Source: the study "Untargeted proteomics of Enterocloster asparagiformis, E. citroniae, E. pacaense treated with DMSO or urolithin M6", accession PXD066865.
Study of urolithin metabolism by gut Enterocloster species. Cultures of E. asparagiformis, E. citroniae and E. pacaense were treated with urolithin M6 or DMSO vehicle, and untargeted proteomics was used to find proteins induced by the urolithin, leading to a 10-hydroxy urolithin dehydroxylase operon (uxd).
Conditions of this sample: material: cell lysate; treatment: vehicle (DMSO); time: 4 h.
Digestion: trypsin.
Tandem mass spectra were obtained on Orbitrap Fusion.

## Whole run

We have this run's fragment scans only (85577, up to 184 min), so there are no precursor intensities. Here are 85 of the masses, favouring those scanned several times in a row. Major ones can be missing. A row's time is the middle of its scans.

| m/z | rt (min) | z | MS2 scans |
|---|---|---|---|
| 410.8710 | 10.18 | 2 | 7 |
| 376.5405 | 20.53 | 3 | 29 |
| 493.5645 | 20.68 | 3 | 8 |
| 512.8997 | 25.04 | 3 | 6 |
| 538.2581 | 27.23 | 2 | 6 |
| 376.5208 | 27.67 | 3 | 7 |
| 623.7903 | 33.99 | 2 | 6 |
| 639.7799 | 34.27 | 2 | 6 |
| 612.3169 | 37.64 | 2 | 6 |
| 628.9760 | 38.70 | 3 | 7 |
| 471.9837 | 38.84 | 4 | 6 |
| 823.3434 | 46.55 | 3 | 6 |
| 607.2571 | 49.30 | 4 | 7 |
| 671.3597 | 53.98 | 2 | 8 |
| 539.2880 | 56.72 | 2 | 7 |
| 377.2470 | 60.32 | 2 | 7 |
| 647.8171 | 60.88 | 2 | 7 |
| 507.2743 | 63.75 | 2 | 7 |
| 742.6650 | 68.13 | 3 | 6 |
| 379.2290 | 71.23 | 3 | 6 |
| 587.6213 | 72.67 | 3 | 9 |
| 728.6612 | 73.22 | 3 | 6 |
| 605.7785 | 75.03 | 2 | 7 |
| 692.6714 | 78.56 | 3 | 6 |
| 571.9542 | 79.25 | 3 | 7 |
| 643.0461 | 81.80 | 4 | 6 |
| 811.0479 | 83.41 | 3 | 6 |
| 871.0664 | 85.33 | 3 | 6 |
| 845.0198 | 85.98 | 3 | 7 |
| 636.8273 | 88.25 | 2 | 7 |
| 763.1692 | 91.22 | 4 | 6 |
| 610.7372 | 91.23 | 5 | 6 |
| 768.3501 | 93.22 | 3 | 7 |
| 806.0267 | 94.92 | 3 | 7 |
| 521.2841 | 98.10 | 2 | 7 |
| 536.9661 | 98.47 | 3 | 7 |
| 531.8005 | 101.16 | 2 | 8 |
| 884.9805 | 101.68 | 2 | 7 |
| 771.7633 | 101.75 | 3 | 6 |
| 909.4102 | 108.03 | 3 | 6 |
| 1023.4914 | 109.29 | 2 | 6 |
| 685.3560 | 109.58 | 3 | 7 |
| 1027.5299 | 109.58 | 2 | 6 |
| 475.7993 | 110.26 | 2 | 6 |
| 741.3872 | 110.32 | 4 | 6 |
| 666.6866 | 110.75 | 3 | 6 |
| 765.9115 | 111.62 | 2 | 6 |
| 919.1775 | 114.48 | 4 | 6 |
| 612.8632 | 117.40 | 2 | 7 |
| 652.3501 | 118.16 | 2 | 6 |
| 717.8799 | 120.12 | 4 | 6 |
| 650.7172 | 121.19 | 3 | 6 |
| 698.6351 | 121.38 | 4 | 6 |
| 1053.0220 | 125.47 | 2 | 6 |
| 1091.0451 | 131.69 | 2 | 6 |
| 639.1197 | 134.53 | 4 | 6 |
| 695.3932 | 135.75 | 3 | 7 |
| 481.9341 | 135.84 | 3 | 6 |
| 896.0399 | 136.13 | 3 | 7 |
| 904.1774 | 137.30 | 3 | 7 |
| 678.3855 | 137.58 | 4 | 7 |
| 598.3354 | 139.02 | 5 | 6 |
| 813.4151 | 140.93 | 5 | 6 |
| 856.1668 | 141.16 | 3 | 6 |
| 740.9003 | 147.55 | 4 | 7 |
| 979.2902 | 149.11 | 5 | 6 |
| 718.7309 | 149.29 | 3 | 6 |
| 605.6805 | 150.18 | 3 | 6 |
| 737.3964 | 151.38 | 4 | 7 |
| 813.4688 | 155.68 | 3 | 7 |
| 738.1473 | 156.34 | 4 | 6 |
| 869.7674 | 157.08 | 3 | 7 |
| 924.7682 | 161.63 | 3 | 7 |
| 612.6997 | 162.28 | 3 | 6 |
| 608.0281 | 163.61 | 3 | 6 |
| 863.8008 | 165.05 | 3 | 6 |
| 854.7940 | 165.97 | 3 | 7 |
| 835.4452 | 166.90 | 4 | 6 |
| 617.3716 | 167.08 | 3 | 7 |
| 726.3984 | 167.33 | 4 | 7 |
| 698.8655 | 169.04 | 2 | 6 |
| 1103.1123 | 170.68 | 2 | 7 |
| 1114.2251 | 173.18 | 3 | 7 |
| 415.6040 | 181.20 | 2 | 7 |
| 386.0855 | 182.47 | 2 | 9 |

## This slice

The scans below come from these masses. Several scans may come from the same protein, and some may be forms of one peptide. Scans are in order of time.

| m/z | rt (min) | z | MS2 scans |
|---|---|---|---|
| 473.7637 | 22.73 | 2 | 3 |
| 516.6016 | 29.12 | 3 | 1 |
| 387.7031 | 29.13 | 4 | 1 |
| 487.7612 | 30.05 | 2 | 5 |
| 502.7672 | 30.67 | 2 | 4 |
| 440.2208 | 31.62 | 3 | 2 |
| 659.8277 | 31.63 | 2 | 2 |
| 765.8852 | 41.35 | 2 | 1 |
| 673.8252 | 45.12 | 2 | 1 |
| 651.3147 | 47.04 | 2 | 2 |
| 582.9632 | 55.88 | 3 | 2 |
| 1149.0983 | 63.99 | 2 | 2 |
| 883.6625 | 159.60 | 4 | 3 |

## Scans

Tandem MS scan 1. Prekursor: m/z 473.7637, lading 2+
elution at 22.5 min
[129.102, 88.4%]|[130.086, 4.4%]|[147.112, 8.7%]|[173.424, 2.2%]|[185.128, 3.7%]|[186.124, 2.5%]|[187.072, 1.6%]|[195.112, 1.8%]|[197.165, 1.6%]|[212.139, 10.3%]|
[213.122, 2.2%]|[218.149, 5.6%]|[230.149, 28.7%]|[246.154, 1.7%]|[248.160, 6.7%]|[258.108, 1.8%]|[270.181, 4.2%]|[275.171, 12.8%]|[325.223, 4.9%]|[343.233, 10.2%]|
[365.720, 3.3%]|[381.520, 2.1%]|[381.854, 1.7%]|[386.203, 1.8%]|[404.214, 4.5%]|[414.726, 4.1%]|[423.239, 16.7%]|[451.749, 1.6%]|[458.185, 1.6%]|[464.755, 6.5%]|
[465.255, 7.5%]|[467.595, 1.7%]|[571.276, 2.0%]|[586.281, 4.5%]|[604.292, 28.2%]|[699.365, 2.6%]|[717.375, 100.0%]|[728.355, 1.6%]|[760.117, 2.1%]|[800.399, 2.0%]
Peak labels: 129.102 -> y1-18; 130.086 -> y1-17; 147.112 -> y1; 187.072 -> int(EG); 212.139 -> b2-18; 213.122 -> b2-17; 218.149 -> y2; 230.149 -> b2; 258.108 -> int(AEG); 275.171 -> y3; 325.223 -> b3-18; 343.233 -> b3; 386.203 -> y4-18; 404.214 -> y4; 414.726 -> y8-17^2; 423.239 -> y8^2; 464.755 -> precursor-18^2; 465.255 -> precursor-18^2 isotope; 586.281 -> y6-18; 604.292 -> y6; 699.365 -> y7-18; 717.375 -> y7
Putative peptide: TKLEAEGAK (99%)
Source protein: Large ribosomal subunit protein bL12 (rplL, A0A3E2V0Z2, Enterocloster citroniae)

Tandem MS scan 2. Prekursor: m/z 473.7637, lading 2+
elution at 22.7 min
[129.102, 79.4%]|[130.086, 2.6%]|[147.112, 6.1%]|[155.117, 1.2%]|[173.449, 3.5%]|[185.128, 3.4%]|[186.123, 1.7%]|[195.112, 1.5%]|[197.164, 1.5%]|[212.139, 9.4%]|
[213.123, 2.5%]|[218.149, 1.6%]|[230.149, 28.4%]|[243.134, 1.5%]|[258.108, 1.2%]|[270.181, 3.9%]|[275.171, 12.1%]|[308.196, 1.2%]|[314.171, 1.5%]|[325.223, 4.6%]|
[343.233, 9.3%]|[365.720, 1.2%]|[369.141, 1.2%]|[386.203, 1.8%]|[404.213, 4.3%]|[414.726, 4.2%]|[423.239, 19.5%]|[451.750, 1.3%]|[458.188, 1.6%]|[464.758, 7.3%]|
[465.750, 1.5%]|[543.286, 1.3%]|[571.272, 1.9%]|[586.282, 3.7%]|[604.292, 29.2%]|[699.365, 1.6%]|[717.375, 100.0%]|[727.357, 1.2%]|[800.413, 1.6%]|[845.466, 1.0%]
Same precursor as scan 1 and at about the same time. Recurring here: that scan's b3, y1, y2, y3, y4, y6, y7 and y8^2.
Peak labels: 129.102 -> y1-18; 130.086 -> y1-17; 147.112 -> y1; 212.139 -> b2-18; 213.123 -> b2-17; 218.149 -> y2; 230.149 -> b2; 243.134 -> int(LE); 258.108 -> int(AEG); 275.171 -> y3; 314.171 -> int(LEA); 325.223 -> b3-18; 343.233 -> b3; 386.203 -> y4-18; 404.213 -> y4; 414.726 -> y8-17^2; 423.239 -> y8^2; 464.758 -> precursor-18^2; 586.282 -> y6-18; 604.292 -> y6; 699.365 -> y7-18; 717.375 -> y7; 800.413 -> b8; 845.466 -> y8
Putative peptide: TKLEAEGAK (99%)
Source protein: Large ribosomal subunit protein bL12 (rplL, A0A3E2V0Z2, Enterocloster citroniae)

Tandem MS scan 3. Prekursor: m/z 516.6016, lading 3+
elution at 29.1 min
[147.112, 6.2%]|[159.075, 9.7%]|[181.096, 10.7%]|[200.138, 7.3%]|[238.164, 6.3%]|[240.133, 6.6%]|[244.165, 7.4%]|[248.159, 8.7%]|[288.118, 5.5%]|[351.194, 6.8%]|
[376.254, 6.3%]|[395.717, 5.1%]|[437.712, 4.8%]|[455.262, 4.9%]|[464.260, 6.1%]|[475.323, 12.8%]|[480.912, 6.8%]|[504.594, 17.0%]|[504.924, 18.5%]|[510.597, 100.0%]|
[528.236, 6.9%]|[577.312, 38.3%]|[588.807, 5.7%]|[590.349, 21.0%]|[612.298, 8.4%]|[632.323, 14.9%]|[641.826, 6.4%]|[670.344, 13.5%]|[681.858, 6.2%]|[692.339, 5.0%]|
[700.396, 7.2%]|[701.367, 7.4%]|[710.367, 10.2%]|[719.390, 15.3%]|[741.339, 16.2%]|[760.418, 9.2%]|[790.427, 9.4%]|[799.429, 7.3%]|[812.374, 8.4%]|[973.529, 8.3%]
Peak labels: 147.112 -> y1; 238.164 -> y4^2; 248.159 -> y2; 351.194 -> y6-18^2; 376.254 -> y3; 395.717 -> y7^2; 475.323 -> y4; 510.597 -> precursor-18^3; 528.236 -> b10-18^2; 588.807 -> y10^2; 590.349 -> y5; 612.298 -> b6-17; 632.323 -> y11^2; 681.858 -> y12^2; 692.339 -> b13-18^2; 701.367 -> y13-18^2; 710.367 -> y13^2; 719.390 -> y6; 741.339 -> b7-17; 790.427 -> y7; 812.374 -> b8-17
Putative peptide: QGVSKEEAEDVKTK (99%)
Source protein: Large ribosomal subunit protein bL12 (rplL, A0A3E2V0Z2, Enterocloster citroniae)

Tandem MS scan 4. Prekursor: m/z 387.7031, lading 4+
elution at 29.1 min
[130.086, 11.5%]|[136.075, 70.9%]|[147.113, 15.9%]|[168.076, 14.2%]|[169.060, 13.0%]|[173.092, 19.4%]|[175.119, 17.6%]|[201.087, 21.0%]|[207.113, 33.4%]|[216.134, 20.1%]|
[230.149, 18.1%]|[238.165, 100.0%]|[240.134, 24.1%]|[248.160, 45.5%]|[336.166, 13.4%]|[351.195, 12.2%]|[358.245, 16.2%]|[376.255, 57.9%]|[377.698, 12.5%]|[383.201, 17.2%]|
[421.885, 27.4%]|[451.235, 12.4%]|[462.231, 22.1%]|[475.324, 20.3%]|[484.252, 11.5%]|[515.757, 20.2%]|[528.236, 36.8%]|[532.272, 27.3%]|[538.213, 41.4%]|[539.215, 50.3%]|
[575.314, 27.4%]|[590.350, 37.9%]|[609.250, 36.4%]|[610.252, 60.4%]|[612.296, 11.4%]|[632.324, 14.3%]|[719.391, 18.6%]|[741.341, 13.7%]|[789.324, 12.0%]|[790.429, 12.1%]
Same neutral mass as scan 3, at another charge and at about the same time. Shared peaks include scan 3's y2, y3, y4, y4^2, y5, y6, y7 and y11^2.
Peak labels: 130.086 -> y1-17; 147.113 -> y1; 168.076 -> b2-18; 169.060 -> b2-17; 173.092 -> int(EA-28); 201.087 -> int(EA); 216.134 -> int(SK); 230.149 -> y2-18; 238.165 -> y4^2; 248.160 -> y2; 351.195 -> y6-18^2; 358.245 -> y3-18; 376.255 -> y3; 383.201 -> precursor-18^4; 421.885 -> y11^3; 451.235 -> y8-18^2; 475.324 -> y4; 515.757 -> y9-18^2; 528.236 -> b10-18^2; 590.350 -> y5; 612.296 -> b6-17; 632.324 -> y11^2; 719.391 -> y6; 741.341 -> b7-17; 790.429 -> y7
Putative peptide: QGVSKEEAEDVKTK (99%)
Source protein: Large ribosomal subunit protein bL12 (rplL, A0A3E2V0Z2, Enterocloster citroniae)

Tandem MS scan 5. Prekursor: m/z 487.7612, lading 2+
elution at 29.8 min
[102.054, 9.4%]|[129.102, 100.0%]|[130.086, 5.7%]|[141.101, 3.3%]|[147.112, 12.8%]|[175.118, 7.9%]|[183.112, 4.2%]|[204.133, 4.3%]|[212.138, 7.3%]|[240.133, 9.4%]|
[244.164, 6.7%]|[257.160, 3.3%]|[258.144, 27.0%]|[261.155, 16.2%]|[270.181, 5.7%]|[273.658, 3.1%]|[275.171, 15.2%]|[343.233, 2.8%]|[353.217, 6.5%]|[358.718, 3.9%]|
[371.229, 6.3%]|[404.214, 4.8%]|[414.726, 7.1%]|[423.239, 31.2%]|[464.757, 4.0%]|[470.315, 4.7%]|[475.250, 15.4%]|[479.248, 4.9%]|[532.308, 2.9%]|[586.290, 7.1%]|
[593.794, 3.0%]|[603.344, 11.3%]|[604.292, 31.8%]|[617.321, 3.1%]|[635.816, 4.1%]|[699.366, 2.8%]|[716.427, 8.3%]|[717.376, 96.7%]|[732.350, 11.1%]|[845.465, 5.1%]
Against scan 1, this peptide measures about 28.00 Da heavier. Shared peaks include that scan's y1, y3, y4, y6, y7 and y8^2. Shifted by that mass: that scan's b2 to 258.144, b3 to 371.229.
Peak labels: 102.054 -> a1; 129.102 -> y1-18; 130.086 -> y1-17; 147.112 -> y1; 240.133 -> b2-18; 257.160 -> y3-18; 258.144 -> b2; 275.171 -> y3; 343.233 -> a3; 353.217 -> b3-18; 371.229 -> b3; 404.214 -> y4; 414.726 -> y8-17^2; 423.239 -> y8^2; 475.250 -> y5; 479.248 -> precursor-17^2; 604.292 -> y6; 699.366 -> y7-18; 717.376 -> y7; 845.465 -> y8
Putative peptide: (+27.99)-TKLEAEGAK (75%); else T(+27.99)KLEAEGAK (15%)
Same sequence; the site is what is uncertain.
Source protein: Large ribosomal subunit protein bL12 (rplL, A0A3E2V0Z2, Enterocloster citroniae)

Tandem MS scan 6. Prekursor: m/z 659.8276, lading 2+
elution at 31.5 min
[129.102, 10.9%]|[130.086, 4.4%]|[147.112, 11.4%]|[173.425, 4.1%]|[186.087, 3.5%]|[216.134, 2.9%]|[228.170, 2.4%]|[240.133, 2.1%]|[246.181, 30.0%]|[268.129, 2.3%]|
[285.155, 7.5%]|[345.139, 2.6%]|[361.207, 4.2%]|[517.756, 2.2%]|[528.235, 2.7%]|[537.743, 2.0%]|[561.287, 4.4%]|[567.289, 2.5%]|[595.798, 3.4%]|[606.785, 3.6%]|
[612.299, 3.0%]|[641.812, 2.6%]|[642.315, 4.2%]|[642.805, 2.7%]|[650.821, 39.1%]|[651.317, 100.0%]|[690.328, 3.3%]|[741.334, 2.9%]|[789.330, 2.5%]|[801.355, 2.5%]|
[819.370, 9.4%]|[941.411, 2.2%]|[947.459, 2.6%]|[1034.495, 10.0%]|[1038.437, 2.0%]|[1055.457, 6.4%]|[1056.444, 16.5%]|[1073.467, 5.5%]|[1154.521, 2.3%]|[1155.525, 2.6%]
Compared with scan 3, this peptide measures about 229.14 Da lighter. Shared peaks include that scan's y1. Moved by the same mass, divided by the ion's charge: scan 3's y4 to 246.181 (y2 here), y5 to 361.207 (y3 here), y7 to 561.287 (y5 here), y11^2 to 517.756 (y9^2 here), y12^2 to 567.289 (y10^2 here).
Peak labels: 129.102 -> y1-18; 130.086 -> y1-17; 147.112 -> y1; 186.087 -> b2; 216.134 -> int(SK); 228.170 -> y2-18; 246.181 -> y2; 268.129 -> b3-17; 285.155 -> b3; 361.207 -> y3; 517.756 -> y9^2; 528.235 -> b10-18^2; 561.287 -> y5; 567.289 -> y10^2; 595.798 -> y11^2; 612.299 -> b6-17; 650.821 -> precursor-18^2; 651.317 -> precursor-17^2; 690.328 -> y6; 741.334 -> b7-17; 801.355 -> y7-18; 819.370 -> y7; 941.411 -> b9-17; 947.459 -> y8; 1034.495 -> y9; 1055.457 -> b10-18; 1056.444 -> b10-17; 1073.467 -> b10; 1154.521 -> b11-18; 1155.525 -> b11-18 isotope
Putative peptide: QGVSKEEAEDVK (99%)
Source protein: Large ribosomal subunit protein bL12 (rplL, A0A3E2V0Z2, Enterocloster citroniae)

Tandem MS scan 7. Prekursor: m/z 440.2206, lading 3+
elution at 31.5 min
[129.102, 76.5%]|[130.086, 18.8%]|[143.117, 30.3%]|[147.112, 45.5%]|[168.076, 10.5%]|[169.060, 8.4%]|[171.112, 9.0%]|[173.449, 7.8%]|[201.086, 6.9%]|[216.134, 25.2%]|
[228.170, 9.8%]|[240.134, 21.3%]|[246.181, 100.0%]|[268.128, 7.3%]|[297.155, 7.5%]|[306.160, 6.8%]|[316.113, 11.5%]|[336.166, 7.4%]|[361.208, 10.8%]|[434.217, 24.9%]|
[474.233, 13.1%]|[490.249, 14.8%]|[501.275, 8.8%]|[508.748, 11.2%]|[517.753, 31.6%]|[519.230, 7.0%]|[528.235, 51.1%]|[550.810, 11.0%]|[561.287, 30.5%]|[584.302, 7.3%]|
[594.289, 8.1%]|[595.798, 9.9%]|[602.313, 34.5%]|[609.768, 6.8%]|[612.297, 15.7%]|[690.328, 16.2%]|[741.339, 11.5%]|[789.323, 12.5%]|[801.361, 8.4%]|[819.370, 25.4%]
Same neutral mass as scan 6, in a different charge state and at about the same time. The peaks in common include scan 6's y1, y2, y3, y5, y6, y7, y9^2 and y11^2.
Peak labels: 129.102 -> y1-18; 130.086 -> y1-17; 147.112 -> y1; 168.076 -> b2-18; 169.060 -> b2-17; 201.086 -> int(EA); 216.134 -> int(SK); 228.170 -> y2-18; 246.181 -> y2; 268.128 -> b3-17; 306.160 -> b6-18^2; 316.113 -> int(AED); 361.208 -> y3; 434.217 -> precursor-18^3; 474.233 -> y8^2; 490.249 -> y4; 508.748 -> y9-18^2; 517.753 -> y9^2; 528.235 -> b10-18^2; 561.287 -> y5; 595.798 -> y11^2; 612.297 -> b6-17; 690.328 -> y6; 741.339 -> b7-17; 801.361 -> y7-18; 819.370 -> y7
Putative peptide: QGVSKEEAEDVK (99%)
Source protein: Large ribosomal subunit protein bL12 (rplL, A0A3E2V0Z2, Enterocloster citroniae)

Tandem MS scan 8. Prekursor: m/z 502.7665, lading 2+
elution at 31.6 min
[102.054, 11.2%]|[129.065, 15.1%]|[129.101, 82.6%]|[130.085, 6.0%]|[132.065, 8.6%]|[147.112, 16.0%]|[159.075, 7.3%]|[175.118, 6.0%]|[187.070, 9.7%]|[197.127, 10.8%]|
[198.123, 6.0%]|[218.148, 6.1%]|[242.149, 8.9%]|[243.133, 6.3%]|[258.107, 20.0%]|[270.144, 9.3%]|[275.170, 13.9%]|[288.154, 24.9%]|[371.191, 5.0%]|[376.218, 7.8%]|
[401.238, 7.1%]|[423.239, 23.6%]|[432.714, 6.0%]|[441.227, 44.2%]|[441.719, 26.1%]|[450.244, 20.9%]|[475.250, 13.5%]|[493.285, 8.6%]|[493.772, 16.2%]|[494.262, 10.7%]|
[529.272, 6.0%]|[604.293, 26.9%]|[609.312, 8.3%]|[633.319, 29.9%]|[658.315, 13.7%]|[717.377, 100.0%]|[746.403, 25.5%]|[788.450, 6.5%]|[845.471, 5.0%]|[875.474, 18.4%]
Peak labels: -
Putative peptide: no peptide assigned

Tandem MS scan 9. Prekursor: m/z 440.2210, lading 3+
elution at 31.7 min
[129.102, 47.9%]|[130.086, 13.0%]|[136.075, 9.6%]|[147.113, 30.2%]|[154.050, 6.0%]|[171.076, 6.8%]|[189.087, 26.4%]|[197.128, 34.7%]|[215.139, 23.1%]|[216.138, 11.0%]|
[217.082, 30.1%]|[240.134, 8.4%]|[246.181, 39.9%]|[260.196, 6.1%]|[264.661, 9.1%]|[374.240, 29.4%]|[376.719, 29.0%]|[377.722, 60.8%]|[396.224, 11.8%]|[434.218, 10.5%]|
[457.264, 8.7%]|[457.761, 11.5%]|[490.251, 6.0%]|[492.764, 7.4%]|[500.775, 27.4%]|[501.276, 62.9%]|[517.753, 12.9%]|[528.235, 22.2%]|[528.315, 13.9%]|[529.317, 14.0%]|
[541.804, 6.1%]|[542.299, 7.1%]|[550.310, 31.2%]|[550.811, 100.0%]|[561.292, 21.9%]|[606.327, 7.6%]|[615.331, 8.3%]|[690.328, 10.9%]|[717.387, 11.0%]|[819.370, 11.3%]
Same neutral mass as scan 6, in a different charge state and at about the same time. Shared peaks include scan 6's y1, y2, y5, y6, y7 and y9^2.
Peak labels: 129.102 -> y1-18; 130.086 -> y1-17; 147.113 -> y1; 246.181 -> y2; 434.218 -> precursor-18^3; 490.251 -> y4; 517.753 -> y9^2; 528.235 -> b10-18^2; 561.292 -> y5; 690.328 -> y6; 819.370 -> y7
Putative peptide: QGVSKEEAEDVK (99%)
Source protein: Large ribosomal subunit protein bL12 (rplL, A0A3E2V0Z2, Enterocloster citroniae)

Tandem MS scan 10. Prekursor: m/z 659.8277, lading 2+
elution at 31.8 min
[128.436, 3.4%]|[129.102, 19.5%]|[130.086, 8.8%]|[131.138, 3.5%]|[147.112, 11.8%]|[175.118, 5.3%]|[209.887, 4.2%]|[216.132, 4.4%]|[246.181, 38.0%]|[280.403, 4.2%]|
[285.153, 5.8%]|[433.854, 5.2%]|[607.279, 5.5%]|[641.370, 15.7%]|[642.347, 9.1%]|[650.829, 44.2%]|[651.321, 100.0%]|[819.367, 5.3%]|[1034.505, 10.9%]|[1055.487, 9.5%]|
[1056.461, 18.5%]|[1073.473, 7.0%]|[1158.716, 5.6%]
The same precursor as scan 6 and at about the same time. Recurring here: scan 6's b3, b10, y1, y2, y7 and y9.
Peak labels: 129.102 -> y1-18; 130.086 -> y1-17; 147.112 -> y1; 216.132 -> int(SK); 246.181 -> y2; 285.153 -> b3; 650.829 -> precursor-18^2; 651.321 -> precursor-17^2; 819.367 -> y7; 1034.505 -> y9; 1056.461 -> b10-17; 1073.473 -> b10
Putative peptide: QGVSKEEAEDVK (90%)
Source protein: Large ribosomal subunit protein bL12 (rplL, A0A3E2V0Z2, Enterocloster citroniae)

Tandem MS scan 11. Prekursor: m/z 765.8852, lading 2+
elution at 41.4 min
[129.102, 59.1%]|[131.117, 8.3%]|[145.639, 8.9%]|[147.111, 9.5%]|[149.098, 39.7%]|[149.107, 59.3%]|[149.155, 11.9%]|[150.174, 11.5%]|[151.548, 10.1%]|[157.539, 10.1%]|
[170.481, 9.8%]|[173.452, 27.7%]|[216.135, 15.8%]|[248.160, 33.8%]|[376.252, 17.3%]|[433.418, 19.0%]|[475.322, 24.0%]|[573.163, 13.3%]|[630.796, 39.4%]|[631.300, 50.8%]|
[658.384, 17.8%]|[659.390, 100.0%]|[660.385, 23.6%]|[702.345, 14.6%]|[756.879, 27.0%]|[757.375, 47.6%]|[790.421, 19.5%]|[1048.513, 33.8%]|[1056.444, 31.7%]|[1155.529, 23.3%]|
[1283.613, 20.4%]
Relative to scan 3, this peptide measures about 17.03 Da lighter. Shared peaks include that scan's y1, y2, y3, y4 and y7.
Peak labels: 129.102 -> y1-18; 147.111 -> y1; 248.160 -> y2; 376.252 -> y3; 475.322 -> y4; 756.879 -> precursor-18^2; 757.375 -> precursor-17^2; 790.421 -> y7; 1048.513 -> y9; 1056.444 -> b10; 1155.529 -> b11; 1283.613 -> b12
Putative peptide: (-17.03)-QGVSKEEAEDVKTK (90%)
Source protein: Large ribosomal subunit protein bL12 (rplL, A0A3E2V0Z2, Enterocloster citroniae)

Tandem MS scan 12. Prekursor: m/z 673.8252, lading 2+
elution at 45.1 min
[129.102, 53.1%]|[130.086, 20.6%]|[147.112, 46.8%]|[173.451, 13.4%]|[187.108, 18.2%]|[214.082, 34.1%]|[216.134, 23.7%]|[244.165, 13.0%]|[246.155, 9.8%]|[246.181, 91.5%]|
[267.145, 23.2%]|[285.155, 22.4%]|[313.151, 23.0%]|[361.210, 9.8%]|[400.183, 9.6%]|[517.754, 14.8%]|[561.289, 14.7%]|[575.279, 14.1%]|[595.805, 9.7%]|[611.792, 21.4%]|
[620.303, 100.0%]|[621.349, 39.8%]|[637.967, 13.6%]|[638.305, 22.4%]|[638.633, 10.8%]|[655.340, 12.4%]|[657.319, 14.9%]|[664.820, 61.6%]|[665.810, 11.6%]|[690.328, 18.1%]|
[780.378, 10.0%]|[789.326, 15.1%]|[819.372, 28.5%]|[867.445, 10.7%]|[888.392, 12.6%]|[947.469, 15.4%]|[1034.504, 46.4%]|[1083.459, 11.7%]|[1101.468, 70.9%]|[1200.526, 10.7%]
Relative to scan 9, the neutral mass is about 27.99 Da heavier. Recurring here: scan 9's y1, y2, y5, y6, y7 and y9^2.
Peak labels: 129.102 -> y1-18; 130.086 -> y1-17; 147.112 -> y1; 187.108 -> int(VS); 214.082 -> b2; 216.134 -> int(SK); 246.181 -> y2; 285.155 -> a3; 313.151 -> b3; 361.210 -> y3; 400.183 -> b4; 517.754 -> y9^2; 561.289 -> y5; 595.805 -> y11^2; 657.319 -> b6; 664.820 -> precursor-18^2; 690.328 -> y6; 819.372 -> y7; 947.469 -> y8; 1034.504 -> y9; 1083.459 -> b10-18; 1101.468 -> b10; 1200.526 -> b11
Putative peptide: (+27.99)-QGVSKEEAEDVK (90%)
Source protein: Large ribosomal subunit protein bL12 (rplL, A0A3E2V0Z2, Enterocloster citroniae)

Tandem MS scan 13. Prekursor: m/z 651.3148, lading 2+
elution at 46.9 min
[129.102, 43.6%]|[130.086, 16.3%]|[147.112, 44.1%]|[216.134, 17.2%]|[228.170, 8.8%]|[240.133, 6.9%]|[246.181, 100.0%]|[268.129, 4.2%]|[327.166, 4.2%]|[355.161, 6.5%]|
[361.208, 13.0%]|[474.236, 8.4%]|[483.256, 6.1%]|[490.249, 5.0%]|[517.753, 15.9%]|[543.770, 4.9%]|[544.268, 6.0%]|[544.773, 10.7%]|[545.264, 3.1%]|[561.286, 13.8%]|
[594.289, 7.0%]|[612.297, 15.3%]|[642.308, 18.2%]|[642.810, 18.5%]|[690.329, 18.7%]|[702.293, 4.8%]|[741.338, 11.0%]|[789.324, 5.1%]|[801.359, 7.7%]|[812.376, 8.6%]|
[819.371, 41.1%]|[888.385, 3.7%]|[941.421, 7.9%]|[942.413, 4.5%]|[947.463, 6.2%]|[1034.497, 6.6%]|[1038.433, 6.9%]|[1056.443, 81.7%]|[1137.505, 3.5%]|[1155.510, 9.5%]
Against scan 7, the neutral mass is about 17.02 Da lighter. Shared peaks include that scan's y2, y3, y4, y5, y6, y7, y8^2 and y9^2.
Peak labels: 129.102 -> y1-18; 130.086 -> y1-17; 147.112 -> y1; 216.134 -> int(SK); 228.170 -> y2-18; 240.133 -> a3; 246.181 -> y2; 268.129 -> b3; 327.166 -> a4; 355.161 -> b4; 361.208 -> y3; 474.236 -> y8^2; 483.256 -> b5; 490.249 -> y4; 517.753 -> y9^2; 561.286 -> y5; 594.289 -> b6-18; 612.297 -> b6; 642.308 -> precursor-18^2; 642.810 -> precursor-18^2 isotope; 690.329 -> y6; 741.338 -> b7; 801.359 -> y7-18; 812.376 -> b8; 819.371 -> y7; 941.421 -> b9; 947.463 -> y8; 1034.497 -> y9; 1038.433 -> b10-18; 1056.443 -> b10; 1137.505 -> b11-18; 1155.510 -> b11
Putative peptide: (-17.03)-QGVSKEEAEDVK (99%)
Source protein: Large ribosomal subunit protein bL12 (rplL, A0A3E2V0Z2, Enterocloster citroniae)

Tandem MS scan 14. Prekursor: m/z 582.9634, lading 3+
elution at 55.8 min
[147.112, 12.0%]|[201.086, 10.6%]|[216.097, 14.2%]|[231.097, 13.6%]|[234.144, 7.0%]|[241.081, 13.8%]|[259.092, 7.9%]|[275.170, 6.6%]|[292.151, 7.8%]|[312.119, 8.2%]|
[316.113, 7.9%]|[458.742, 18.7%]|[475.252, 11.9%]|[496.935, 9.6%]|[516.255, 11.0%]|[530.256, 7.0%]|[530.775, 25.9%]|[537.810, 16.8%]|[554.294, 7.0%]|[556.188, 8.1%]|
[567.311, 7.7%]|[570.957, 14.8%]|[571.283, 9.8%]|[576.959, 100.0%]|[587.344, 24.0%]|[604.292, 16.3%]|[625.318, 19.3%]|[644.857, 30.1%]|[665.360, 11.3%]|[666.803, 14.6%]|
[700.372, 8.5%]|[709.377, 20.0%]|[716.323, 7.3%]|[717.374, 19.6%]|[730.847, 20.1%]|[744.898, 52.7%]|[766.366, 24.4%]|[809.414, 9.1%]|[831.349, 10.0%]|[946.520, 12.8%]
Compared with scan 1, the neutral mass is about 800.36 Da heavier. The peaks in common include scan 1's y1, y3, y6 and y7.
Peak labels: 147.112 -> y1; 201.086 -> int(EA); 231.097 -> a2; 241.081 -> b2-18; 259.092 -> b2; 275.170 -> y3; 312.119 -> b3-18; 316.113 -> int(AED); 475.252 -> y5; 496.935 -> y14^3; 537.810 -> y10^2; 556.188 -> b5-18; 576.959 -> precursor-18^3; 587.344 -> y11^2; 604.292 -> y6; 644.857 -> y12^2; 700.372 -> y13-18^2; 709.377 -> y13^2; 717.374 -> y7; 744.898 -> y14^2; 809.414 -> y15^2; 946.520 -> y9
Putative peptide: EEAEDVKTKLEAEGAK (99%)
Source protein: Large ribosomal subunit protein bL12 (rplL, A0A3E2V0Z2, Enterocloster citroniae)

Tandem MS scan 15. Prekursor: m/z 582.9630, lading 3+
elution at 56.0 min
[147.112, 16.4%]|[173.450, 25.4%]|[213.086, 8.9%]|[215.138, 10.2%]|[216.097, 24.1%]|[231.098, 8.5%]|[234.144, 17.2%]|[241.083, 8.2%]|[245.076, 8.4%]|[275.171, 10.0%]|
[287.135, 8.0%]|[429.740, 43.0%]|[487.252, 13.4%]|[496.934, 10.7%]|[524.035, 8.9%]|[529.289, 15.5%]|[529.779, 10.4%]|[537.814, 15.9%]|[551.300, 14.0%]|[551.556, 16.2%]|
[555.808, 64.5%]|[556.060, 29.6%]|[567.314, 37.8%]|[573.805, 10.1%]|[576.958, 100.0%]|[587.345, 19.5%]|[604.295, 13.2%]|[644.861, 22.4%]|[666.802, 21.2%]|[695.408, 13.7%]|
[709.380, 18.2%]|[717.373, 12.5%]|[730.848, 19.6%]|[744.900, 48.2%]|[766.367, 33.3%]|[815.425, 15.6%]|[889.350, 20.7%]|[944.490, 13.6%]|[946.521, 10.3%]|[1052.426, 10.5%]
Same precursor as scan 14 and at about the same time. Shared peaks include scan 14's y7, y9, y10^2, y11^2, y12^2, y13^2, y14^2 and y14^3.
Peak labels: 147.112 -> y1; 231.098 -> a2; 241.083 -> b2-18; 275.171 -> y3; 496.934 -> y14^3; 529.289 -> y10-17^2; 537.814 -> y10^2; 576.958 -> precursor-18^3; 587.345 -> y11^2; 604.295 -> y6; 644.861 -> y12^2; 709.380 -> y13^2; 717.373 -> y7; 744.900 -> y14^2; 946.521 -> y9
Putative peptide: EEAEDVKTKLEAEGAK (99%)
Source protein: Large ribosomal subunit protein bL12 (rplL, A0A3E2V0Z2, Enterocloster citroniae)

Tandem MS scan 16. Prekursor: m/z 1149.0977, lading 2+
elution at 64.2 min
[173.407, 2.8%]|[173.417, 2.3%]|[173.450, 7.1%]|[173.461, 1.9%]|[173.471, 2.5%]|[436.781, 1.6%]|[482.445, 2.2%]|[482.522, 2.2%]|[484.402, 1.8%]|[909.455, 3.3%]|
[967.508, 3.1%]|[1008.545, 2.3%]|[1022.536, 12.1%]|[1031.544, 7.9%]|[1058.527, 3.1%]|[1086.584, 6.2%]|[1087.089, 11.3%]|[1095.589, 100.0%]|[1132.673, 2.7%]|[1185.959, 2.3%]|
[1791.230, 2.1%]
Peak labels: -
Putative peptide: no confident match

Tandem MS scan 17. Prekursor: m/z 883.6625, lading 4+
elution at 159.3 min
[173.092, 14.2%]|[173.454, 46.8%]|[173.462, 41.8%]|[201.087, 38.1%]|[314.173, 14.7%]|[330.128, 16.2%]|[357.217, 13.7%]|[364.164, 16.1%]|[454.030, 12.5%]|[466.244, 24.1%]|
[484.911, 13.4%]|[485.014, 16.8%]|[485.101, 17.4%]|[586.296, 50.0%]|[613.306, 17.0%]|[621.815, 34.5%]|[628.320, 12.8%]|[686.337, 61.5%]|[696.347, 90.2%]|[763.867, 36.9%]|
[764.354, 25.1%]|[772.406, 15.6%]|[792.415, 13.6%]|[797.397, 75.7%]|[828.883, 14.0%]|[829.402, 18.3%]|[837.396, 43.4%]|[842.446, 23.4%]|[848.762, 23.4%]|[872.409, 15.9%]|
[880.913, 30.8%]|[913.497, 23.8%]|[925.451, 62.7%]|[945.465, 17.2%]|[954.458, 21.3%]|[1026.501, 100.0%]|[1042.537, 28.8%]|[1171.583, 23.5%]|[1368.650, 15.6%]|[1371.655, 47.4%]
Peak labels: -
Putative peptide: unassigned

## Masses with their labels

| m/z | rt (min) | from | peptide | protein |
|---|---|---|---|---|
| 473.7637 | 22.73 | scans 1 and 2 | TKLEAEGAK | rplL |
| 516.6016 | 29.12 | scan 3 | QGVSKEEAEDVKTK | rplL |
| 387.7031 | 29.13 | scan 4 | QGVSKEEAEDVKTK | rplL |
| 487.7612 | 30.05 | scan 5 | (+27.99)-TKLEAEGAK (site uncertain) | rplL |
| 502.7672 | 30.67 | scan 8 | unlabelled | - |
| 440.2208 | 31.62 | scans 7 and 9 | QGVSKEEAEDVK | rplL |
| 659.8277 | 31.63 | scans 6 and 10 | QGVSKEEAEDVK | rplL |
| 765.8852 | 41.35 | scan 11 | (-17.03)-QGVSKEEAEDVKTK | rplL |
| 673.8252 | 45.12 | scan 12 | (+27.99)-QGVSKEEAEDVK | rplL |
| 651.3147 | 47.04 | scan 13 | (-17.03)-QGVSKEEAEDVK | rplL |
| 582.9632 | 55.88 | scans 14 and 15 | EEAEDVKTKLEAEGAK | rplL |
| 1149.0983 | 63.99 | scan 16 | unlabelled | - |
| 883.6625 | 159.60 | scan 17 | unlabelled | - |

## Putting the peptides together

- Scans 1, 2, 3, 4, 5, 6, 7, 9, 10, 11, 12, 13, 14 and 15: 4 peptides of Large ribosomal subunit protein bL12 (rplL, A0A3E2V0Z2, Enterocloster citroniae). These scans cover residues 100-120 of its 124 residues.